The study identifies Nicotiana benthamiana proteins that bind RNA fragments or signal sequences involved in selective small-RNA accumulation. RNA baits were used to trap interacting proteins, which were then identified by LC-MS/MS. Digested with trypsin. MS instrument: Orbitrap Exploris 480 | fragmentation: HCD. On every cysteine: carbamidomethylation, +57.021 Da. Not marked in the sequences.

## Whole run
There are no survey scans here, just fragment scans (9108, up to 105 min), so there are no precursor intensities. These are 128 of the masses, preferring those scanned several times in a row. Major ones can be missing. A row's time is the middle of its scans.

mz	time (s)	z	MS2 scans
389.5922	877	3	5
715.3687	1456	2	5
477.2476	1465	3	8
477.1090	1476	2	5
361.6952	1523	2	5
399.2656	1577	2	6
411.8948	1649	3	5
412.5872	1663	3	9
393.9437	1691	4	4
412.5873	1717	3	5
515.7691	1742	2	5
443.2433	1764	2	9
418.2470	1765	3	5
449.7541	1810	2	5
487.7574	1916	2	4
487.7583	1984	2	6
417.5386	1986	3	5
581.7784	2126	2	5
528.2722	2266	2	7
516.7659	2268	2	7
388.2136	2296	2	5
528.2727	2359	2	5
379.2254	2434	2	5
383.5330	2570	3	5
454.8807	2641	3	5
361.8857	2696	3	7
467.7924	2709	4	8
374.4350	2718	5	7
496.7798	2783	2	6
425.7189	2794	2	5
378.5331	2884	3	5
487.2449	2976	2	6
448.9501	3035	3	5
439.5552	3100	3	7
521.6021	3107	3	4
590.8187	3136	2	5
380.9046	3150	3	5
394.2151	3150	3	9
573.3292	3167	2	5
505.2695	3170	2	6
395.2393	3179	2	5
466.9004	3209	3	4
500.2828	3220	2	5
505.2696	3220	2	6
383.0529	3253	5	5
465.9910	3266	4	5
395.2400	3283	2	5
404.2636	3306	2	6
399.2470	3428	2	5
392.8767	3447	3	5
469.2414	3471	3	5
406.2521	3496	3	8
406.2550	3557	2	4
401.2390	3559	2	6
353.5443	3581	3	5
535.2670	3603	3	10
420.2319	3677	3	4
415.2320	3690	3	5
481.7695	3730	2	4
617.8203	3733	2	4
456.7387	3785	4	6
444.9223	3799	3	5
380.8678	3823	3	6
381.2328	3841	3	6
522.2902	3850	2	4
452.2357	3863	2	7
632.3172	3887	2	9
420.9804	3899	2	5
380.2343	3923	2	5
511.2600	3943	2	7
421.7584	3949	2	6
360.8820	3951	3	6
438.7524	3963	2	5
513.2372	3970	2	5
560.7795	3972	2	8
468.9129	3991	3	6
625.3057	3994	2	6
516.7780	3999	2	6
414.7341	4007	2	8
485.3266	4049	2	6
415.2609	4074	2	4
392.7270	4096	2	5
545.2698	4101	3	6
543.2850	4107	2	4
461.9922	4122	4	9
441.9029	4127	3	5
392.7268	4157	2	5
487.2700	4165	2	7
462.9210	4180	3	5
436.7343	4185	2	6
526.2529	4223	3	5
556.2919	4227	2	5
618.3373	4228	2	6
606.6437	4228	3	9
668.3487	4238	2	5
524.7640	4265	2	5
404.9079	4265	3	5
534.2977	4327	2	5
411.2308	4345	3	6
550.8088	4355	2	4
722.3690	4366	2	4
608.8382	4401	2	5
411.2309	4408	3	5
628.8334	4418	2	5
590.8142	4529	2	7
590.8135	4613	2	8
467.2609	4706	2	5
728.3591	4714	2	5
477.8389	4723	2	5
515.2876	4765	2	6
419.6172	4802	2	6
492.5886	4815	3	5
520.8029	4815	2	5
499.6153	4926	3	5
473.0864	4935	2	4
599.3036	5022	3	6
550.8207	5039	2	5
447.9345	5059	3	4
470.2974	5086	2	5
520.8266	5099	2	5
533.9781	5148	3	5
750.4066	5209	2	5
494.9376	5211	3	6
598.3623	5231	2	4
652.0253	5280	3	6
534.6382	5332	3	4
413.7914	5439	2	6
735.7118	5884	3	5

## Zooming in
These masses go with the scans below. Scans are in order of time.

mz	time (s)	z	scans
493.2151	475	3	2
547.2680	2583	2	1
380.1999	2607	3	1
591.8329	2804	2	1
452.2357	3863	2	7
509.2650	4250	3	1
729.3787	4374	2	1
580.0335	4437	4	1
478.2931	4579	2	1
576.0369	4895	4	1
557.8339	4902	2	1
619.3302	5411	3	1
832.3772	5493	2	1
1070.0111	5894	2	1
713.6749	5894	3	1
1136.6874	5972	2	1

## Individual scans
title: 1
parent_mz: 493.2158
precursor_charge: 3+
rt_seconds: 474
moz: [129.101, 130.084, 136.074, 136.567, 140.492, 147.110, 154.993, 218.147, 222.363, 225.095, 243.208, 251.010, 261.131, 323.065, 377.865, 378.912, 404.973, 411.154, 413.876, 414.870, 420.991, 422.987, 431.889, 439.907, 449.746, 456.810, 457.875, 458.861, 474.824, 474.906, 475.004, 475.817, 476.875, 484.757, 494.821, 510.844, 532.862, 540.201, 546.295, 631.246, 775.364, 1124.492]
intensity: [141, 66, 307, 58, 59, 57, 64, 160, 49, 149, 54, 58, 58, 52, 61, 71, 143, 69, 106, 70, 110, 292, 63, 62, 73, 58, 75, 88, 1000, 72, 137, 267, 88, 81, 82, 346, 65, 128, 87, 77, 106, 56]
Sequence: HSEGEYNDGRDAK (99%)
Peak identities:
129.101	y1-H2O
130.084	y1-NH3
136.074	Imm-Y
147.110	y1
218.147	y2
225.095	b2
411.154	b4
540.201	b5
546.295	y5
775.364	y7
1124.492	y10

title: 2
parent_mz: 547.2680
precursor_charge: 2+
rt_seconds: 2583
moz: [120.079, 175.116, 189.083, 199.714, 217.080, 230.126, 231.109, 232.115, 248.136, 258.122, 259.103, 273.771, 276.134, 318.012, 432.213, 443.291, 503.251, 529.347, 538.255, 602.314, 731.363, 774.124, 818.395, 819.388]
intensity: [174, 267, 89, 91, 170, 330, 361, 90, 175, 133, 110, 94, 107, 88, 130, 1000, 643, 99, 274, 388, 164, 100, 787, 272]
Sequence: QFSEVAQER (99%)
Peak identities:
120.079	Imm-F
175.116	y1
189.083	SE-CO internal
217.080	SE internal
248.136	a2
258.122	b2-H2O
259.103	b2-NH3
276.134	b2
432.213	y3
503.251	y4
538.255	precursor-H2O 2+
602.314	y5
731.363	y6
818.395	y7

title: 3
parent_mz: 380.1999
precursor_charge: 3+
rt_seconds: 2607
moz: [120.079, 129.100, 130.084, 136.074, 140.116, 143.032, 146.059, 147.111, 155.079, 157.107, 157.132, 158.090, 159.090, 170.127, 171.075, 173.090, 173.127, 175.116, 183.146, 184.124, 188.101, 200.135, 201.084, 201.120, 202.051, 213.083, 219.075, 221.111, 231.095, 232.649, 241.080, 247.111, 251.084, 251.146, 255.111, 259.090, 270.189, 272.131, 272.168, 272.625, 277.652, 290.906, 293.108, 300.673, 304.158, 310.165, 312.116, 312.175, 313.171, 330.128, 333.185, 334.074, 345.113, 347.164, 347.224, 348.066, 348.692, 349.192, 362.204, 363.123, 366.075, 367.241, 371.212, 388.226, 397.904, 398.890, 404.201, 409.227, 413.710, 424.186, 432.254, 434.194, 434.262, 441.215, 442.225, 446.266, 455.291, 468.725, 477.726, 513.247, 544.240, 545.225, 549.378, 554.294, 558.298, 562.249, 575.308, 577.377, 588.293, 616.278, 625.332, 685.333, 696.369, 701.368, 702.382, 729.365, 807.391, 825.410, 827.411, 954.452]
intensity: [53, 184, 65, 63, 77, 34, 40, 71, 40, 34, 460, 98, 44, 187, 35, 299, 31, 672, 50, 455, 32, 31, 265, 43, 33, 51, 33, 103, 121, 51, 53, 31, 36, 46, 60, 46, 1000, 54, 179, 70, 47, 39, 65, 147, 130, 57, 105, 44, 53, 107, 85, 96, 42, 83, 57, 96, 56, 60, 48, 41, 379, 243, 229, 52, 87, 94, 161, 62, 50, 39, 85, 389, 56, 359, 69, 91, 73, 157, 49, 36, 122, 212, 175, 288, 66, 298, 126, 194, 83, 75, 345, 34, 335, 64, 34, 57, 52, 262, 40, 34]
Sequence: LAEEAALHER (99%)
Peak identities:
157.107	y1-H2O
157.132	a2
158.090	y1-NH3
175.116	y1
221.111	y3 2+
277.652	y4 2+
304.158	y2
312.116	AEE-H2O internal
313.171	y5 2+
330.128	AEE internal
348.692	y6 2+
404.201	y7-H2O 2+
424.186	y3-NH3
441.215	y3
468.725	y8-H2O 2+
477.726	y8 2+
513.247	y9 2+
554.294	y4
625.332	y5
696.369	y6
825.410	y7
954.452	y8

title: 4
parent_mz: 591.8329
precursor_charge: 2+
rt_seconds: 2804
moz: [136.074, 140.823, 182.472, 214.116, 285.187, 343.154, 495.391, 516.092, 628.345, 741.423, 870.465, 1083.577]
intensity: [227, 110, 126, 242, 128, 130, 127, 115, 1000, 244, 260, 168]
Sequence: VGGVEIPNNKR (99%)
Peak identities:
214.116	b3
343.154	GGVE internal
628.345	y5
741.423	y6
870.465	y7
1083.577	y10

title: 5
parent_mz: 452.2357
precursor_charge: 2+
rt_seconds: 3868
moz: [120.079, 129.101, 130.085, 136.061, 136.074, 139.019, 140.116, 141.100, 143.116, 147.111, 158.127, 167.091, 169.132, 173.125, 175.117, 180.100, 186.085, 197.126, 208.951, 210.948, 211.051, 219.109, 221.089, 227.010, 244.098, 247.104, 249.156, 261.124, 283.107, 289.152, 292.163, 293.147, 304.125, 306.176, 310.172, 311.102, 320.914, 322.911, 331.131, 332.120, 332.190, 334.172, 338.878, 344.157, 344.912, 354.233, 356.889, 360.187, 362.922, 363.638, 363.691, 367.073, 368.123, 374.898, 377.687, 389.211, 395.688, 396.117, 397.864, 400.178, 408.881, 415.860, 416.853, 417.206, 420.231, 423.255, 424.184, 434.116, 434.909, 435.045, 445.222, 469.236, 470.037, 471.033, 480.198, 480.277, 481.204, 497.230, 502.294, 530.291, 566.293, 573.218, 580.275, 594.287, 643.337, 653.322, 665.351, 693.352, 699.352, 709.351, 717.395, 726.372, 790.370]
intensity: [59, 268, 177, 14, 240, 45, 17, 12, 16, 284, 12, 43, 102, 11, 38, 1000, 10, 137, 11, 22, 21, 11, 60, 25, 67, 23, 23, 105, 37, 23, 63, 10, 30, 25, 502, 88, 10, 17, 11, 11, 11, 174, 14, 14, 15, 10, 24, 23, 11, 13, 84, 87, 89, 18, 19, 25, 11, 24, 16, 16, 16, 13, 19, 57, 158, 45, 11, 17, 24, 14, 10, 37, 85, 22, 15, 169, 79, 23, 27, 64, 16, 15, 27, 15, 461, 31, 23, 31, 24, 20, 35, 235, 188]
Sequence: LM(ox)YGIYK (99%)
Peak identities:
129.101	y1-H2O
130.085	y1-NH3
136.074	Imm-Y
147.111	y1
197.126	b2-CH4SO
261.124	b2
292.163	y2-H2O
293.147	y2-NH3
310.172	y2
334.172	YGI internal
360.187	b3-CH4SO
363.691	y6-CH4SO 2+
368.123	M(ox)YG internal
395.688	y6 2+
417.206	b4-CH4SO
420.231	precursor-CH4SO 2+
423.255	y3
424.184	b3
480.277	y4
481.204	b4
497.230	YGIY internal
530.291	b5-CH4SO
566.293	a5
594.287	b5
643.337	y5
693.352	b6-CH4SO
726.372	y6-CH4SO
790.370	y6

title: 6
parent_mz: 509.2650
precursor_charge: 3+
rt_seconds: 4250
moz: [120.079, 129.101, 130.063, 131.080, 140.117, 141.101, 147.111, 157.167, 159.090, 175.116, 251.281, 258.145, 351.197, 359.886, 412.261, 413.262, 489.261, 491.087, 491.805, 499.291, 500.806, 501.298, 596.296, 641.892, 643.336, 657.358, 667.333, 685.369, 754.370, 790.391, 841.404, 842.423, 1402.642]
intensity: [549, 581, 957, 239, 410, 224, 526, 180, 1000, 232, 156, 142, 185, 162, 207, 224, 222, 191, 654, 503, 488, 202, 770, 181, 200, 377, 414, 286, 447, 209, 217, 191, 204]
Sequence: GRVVSWSSAGTSGFK (99%)
Peak identities:
120.079	Imm-F
129.101	y1-H2O
147.111	y1
159.090	Imm-W
351.197	y3
412.261	b4
499.291	b5
596.296	y6
667.333	y7
685.369	b6
754.370	y8
841.404	y9

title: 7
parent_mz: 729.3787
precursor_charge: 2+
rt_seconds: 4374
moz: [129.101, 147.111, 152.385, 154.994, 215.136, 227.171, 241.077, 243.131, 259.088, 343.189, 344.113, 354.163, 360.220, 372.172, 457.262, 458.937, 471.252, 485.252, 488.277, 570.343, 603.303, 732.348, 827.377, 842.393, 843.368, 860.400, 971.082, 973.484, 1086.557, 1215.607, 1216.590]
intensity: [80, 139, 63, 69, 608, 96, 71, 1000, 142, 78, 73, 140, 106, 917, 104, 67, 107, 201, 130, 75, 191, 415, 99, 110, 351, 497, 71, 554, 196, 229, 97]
Sequence: IEELLQEDQNVK (99%)
Peak identities:
129.101	y1-H2O
147.111	y1
215.136	a2
227.171	LL internal
241.077	EE-H2O internal
243.131	b2
259.088	EE internal
354.163	b3-H2O
360.220	y3
372.172	b3
457.262	a4
471.252	y4-NH3
485.252	b4
488.277	y4
603.303	y5
732.348	y6
842.393	y7-H2O
843.368	y7-NH3
860.400	y7
973.484	y8
1086.557	y9
1215.607	y10

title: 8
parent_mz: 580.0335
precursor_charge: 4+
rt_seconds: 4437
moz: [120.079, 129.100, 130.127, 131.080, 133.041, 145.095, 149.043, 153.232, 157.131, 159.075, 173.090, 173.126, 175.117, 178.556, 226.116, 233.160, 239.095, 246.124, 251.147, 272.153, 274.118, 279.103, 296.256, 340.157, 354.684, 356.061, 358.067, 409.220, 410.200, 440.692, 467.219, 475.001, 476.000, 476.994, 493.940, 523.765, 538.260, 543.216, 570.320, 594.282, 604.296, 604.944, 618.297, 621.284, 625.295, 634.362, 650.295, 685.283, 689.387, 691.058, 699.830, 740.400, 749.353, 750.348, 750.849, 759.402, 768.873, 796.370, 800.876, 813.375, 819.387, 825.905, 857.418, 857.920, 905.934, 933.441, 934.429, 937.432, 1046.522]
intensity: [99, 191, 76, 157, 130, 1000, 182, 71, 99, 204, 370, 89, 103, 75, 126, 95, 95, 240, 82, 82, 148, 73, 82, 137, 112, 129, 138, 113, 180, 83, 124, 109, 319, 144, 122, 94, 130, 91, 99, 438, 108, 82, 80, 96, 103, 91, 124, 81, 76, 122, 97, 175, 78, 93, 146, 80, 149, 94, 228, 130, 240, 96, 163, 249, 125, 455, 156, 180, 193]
Sequence: TASALCLTTVKNEDKM(ox)EFSR (99%)
Peak identities:
120.079	Imm-F
133.041	Imm-C(cam)
145.095	a2
173.090	b2
175.117	y1
538.260	y4
618.297	y10-CH4SO 2+
625.295	y15 3+
650.295	y10 2+
685.283	y5
699.830	y11 2+
750.348	y12 2+
750.849	y12 2+ isotope
768.873	y13-CH4SO 2+
800.876	y13 2+
857.418	y14 2+
857.920	y14 2+ isotope
937.432	y15 2+

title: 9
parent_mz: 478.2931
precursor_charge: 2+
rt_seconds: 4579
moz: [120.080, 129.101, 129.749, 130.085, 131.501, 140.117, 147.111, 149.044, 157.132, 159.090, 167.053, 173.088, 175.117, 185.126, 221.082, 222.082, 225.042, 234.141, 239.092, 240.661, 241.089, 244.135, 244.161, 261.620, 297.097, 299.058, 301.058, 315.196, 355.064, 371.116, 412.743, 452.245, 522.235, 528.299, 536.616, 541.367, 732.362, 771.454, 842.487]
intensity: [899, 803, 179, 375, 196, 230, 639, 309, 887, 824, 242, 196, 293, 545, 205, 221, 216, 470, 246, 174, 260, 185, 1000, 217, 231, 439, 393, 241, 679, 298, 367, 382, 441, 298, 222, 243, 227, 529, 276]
Sequence: LATELLAPK (99%)
Peak identities:
129.101	y1-H2O
130.085	y1-NH3
147.111	y1
157.132	a2
185.126	b2
244.161	y2
315.196	y3
412.743	y8-H2O 2+
528.299	b5
541.367	y5
771.454	y7
842.487	y8

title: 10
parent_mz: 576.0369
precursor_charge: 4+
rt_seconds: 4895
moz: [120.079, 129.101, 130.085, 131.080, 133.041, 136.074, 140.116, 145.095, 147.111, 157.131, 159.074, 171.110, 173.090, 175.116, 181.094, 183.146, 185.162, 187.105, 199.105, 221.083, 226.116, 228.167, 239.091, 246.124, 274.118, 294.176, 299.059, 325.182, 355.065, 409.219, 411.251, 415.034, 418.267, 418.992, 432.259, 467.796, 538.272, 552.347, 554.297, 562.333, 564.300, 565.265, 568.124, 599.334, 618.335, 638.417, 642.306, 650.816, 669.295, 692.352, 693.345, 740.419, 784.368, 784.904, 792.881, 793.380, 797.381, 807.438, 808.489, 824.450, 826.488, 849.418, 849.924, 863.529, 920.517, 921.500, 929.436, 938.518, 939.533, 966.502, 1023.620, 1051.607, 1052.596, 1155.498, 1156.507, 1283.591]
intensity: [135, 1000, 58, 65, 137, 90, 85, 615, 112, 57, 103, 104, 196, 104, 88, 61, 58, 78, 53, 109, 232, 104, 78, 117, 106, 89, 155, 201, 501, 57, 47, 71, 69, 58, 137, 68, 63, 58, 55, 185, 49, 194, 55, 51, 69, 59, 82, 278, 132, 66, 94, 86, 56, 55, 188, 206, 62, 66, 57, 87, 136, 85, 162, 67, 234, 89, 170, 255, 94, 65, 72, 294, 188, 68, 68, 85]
Compared with scan 8, this peptide measures about 15.99 Da lighter. Recurring here: scan 8's b2 and y1. Shifted by that mass, divided by the ion's charge: scan 8's y5 to 669.295, y10 2+ to 642.306, y13 2+ to 792.881, y14 2+ to 849.418, y15 2+ to 929.436.
Sequence: TASALCLTTVKNEDKMEFSR (99%)
Peak identities:
120.079	Imm-F
133.041	Imm-C(cam)
145.095	a2
173.090	b2
175.116	y1
409.219	y3
642.306	y10 2+
669.295	y5
784.368	y13-NH3 2+
792.881	y13 2+
793.380	y13 2+ isotope
797.381	y6
849.418	y14 2+
849.924	y14 2+ isotope
929.436	y15 2+
1155.498	y9
1156.507	y9 isotope
1283.591	y10

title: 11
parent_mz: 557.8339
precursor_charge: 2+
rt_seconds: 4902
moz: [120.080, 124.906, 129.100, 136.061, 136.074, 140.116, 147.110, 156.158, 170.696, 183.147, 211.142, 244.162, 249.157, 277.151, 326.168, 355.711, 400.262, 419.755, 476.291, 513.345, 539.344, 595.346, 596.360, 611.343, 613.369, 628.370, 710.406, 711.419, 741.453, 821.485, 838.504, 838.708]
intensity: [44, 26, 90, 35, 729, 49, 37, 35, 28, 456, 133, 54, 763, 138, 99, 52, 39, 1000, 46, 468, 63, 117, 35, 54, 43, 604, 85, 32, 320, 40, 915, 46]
Sequence: YLPLDLRPK (99%)
Peak identities:
129.100	y1-H2O
136.074	Imm-Y
147.110	y1
183.147	LP-CO internal
211.142	LP internal
244.162	y2
249.157	a2
277.151	b2
326.168	PLD internal
400.262	y3
419.755	y7 2+
513.345	y4
595.346	PLDLR internal
611.343	y5-NH3
628.370	y5
741.453	y6
821.485	y7-NH3
838.504	y7

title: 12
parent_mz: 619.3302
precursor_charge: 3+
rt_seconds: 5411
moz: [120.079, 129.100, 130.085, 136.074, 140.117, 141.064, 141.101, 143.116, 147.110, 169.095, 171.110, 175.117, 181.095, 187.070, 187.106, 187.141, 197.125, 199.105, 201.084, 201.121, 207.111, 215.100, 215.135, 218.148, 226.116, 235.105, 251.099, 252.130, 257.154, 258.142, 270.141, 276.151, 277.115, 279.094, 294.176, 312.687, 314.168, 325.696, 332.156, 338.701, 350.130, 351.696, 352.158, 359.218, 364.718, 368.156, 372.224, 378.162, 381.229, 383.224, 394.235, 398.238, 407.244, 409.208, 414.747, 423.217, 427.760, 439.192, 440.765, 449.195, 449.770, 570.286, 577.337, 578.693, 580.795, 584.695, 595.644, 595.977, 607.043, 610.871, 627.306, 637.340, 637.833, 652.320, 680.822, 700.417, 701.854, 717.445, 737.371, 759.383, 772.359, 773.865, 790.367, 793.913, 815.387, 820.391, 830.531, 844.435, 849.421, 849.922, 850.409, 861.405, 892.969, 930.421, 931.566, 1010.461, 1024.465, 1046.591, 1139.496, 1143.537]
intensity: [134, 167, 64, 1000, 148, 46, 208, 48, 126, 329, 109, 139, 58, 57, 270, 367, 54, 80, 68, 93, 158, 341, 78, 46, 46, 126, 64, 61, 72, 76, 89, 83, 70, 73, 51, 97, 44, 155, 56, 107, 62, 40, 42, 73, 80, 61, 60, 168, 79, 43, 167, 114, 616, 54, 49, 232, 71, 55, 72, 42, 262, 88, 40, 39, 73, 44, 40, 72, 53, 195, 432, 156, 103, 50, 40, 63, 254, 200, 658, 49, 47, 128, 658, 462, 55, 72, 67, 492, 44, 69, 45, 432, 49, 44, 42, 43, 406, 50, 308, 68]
Sequence: APTLAELTIEDEELRR (99%)
Peak identities:
141.101	a2
169.095	b2
175.117	y1
252.130	b3-H2O
270.141	b3
314.168	LAE internal
351.696	y5 2+
383.224	b4
409.208	y6 2+
580.795	y9 2+
595.644	y15 3+
595.977	y15 3+ isotope
637.340	y10 2+
701.854	y11 2+
737.371	y12 2+
793.913	y13 2+
844.435	y14 2+
892.969	y15 2+
1143.537	y9-NH3
Probably co-isolated: VDYAYGFFEK, 2+, precursor 619.79. Ions: y1 147.110, b2 215.100, y2 276.151, b3 378.162, y3 423.217, b4 449.195, y4 570.286, y5 627.306, y6 790.367, y7 861.405, y8 1024.465, y9 1139.496

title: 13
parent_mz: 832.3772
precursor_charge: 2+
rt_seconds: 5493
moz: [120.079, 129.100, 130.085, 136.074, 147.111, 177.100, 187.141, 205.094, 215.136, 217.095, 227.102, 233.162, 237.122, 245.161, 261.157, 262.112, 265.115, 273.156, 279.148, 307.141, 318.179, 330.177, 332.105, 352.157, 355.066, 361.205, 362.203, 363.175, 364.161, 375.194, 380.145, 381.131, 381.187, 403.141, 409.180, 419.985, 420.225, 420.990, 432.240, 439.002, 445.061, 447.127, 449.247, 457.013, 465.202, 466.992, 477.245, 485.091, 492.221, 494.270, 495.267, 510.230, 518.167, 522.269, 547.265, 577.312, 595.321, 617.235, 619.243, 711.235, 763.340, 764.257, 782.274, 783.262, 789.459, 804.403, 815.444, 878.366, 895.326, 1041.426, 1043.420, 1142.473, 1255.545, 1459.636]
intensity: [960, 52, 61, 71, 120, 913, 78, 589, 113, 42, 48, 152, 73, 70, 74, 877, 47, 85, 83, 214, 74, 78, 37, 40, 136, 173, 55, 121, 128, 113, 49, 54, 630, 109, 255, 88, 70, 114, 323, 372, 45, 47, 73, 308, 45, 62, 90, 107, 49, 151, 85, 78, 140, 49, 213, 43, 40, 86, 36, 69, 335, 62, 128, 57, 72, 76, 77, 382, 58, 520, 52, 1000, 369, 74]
Sequence: GFGFITYDSEDAVDK (99%)
Peak identities:
120.079	Imm-F
129.100	y1-H2O
130.085	y1-NH3
136.074	Imm-Y
147.111	y1
177.100	a2
187.141	IT-CO internal
205.094	b2
215.136	IT internal
233.162	FI-CO internal
237.122	TY-CO internal
261.157	FI internal
262.112	b3
265.115	TY internal
318.179	GFI internal
332.105	DSE internal
361.205	y3
362.203	FIT internal
381.187	a4
403.141	SEDA internal
409.180	b4
432.240	y4
447.127	DSED internal
494.270	a5
522.269	b5
547.265	y5
763.340	y7
878.366	y8
1041.426	y9
1142.473	y10
1255.545	y11
1459.636	y13

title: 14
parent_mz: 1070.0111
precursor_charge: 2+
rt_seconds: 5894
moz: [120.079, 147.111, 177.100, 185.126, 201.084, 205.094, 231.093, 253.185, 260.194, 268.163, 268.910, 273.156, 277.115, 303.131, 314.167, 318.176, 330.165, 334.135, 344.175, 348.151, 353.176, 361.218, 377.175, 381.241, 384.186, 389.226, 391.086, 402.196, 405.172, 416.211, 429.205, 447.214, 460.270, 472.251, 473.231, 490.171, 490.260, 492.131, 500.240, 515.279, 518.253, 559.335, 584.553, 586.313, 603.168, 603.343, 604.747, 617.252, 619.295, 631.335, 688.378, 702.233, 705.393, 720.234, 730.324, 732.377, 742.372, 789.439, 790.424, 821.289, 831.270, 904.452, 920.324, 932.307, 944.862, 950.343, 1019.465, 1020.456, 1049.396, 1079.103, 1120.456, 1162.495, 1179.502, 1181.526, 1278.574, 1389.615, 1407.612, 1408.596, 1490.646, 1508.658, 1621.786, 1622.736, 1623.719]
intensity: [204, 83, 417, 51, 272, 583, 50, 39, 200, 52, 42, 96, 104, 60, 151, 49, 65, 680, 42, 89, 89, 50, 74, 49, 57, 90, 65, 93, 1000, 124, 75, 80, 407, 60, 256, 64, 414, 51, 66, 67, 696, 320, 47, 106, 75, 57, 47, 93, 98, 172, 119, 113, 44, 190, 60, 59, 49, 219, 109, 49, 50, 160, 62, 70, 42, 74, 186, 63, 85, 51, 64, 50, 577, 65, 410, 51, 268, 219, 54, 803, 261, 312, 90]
Sequence: GFEALITEVCDDTEVAELK (99%)
Peak identities:
120.079	Imm-F
147.111	y1
177.100	a2
185.126	AL internal
201.084	EA internal
205.094	b2
231.093	TE internal
260.194	y2
277.115	FE internal
314.167	EAL internal
334.135	b3
344.175	ITE internal
348.151	FEA internal
377.175	a4
391.086	CDD internal
405.172	b4
460.270	y4
490.260	a5
492.131	CDDT internal
500.240	b5-H2O
518.253	b5
559.335	y5
603.343	a6
631.335	b6
688.378	y6
732.377	b7
904.452	y8
1179.502	y10
1278.574	y11
1407.612	y12
1490.646	y13-H2O
1508.658	y13

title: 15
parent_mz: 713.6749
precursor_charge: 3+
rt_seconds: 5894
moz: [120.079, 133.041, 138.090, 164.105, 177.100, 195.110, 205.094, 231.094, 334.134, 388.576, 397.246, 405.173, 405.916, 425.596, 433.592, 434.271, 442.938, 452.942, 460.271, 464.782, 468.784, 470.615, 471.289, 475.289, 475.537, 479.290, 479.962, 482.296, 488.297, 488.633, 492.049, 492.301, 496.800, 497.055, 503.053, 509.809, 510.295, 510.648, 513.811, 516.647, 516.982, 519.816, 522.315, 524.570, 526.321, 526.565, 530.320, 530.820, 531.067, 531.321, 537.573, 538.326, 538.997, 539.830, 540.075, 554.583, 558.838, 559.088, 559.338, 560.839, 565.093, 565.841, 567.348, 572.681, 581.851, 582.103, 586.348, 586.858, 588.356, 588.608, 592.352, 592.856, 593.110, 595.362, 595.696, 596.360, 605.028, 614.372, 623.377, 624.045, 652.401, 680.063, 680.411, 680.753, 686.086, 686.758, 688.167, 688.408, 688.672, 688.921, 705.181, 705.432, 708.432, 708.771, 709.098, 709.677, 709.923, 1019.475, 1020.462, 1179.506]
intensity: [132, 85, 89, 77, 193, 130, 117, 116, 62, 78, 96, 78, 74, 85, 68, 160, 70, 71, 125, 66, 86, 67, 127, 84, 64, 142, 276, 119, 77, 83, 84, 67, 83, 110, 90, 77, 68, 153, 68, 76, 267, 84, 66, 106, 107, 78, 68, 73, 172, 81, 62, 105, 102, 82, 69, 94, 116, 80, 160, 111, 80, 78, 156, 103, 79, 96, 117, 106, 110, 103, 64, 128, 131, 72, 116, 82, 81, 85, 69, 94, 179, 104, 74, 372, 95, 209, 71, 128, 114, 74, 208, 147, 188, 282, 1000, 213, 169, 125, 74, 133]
Same neutral mass as scan 14, at another charge and at about the same time. The peaks in common include scan 14's b2, b3, b4, y4, y5 and y10.
Sequence: GFEALITEVCDDTEVAELK (90%)
Peak identities:
120.079	Imm-F
133.041	Imm-C(cam)
177.100	a2
205.094	b2
334.134	b3
405.173	b4
460.271	y4
559.338	y5
1019.475	y9
1179.506	y10

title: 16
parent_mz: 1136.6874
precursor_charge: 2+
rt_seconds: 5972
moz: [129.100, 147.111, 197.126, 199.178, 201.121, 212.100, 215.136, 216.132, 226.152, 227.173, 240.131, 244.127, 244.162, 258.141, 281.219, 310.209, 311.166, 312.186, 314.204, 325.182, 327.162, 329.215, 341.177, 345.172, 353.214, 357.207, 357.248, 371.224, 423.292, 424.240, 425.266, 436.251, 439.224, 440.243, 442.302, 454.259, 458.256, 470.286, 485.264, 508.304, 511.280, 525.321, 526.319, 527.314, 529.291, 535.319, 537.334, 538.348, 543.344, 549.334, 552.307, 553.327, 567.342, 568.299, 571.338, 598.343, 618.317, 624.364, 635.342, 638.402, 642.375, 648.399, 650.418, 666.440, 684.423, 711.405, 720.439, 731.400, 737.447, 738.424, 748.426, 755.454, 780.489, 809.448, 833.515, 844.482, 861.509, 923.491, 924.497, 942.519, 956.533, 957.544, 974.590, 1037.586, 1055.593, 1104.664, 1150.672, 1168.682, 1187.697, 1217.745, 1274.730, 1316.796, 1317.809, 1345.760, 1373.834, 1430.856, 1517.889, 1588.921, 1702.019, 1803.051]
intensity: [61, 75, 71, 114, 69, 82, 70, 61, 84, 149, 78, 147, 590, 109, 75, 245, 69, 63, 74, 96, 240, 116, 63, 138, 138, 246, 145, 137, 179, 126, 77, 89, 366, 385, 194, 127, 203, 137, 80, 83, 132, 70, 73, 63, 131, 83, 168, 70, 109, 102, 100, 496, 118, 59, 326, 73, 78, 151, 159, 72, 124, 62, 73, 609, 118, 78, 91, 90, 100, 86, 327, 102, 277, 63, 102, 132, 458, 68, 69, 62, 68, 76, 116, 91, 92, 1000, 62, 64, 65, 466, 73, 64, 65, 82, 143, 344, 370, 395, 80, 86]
Sequence: LLSGVTIASGGVLPNINPVLLPK (99%)
Peak identities:
129.100	y1-H2O
147.111	y1
197.126	PV internal
199.178	a2
201.121	LS internal
212.100	PN internal
215.136	TI internal
226.152	y2-H2O
227.173	b2
240.131	LSG-H2O internal
244.127	SGV internal
244.162	y2
258.141	LSG internal
310.209	VLP internal
311.166	NPV internal
314.204	b3
325.182	LPN internal
345.172	SGVT internal
353.214	b4-H2O
357.207	LSGV internal
357.248	y3
371.224	b4
423.292	PVLL internal
439.224	PNIN internal
470.286	b5
543.344	a6
553.327	b6-H2O
571.338	b6
635.342	PNINPV internal
666.440	y6
684.423	b7
737.447	b8-H2O
755.454	b8
780.489	y7
956.533	b11
957.544	b11 isotope
1037.586	b12-H2O
1055.593	b12
1104.664	y10
1150.672	b13-H2O
1168.682	b13
1217.745	y11
1373.834	y13
1430.856	y14
1517.889	y15
1588.921	y16
1702.019	y17

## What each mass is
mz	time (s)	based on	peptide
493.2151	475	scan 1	HSEGEYNDGRDAK
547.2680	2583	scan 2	QFSEVAQER
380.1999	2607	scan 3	LAEEAALHER
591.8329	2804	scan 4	VGGVEIPNNKR
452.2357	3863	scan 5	LM(ox)YGIYK
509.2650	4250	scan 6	GRVVSWSSAGTSGFK
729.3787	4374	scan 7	IEELLQEDQNVK
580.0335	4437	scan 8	TASALCLTTVKNEDKM(ox)EFSR
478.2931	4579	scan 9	LATELLAPK
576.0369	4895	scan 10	TASALCLTTVKNEDKMEFSR
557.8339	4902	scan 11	YLPLDLRPK
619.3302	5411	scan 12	APTLAELTIEDEELRR
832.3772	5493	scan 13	GFGFITYDSEDAVDK
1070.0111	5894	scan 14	GFEALITEVCDDTEVAELK
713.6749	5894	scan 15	GFEALITEVCDDTEVAELK
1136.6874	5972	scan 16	LLSGVTIASGGVLPNINPVLLPK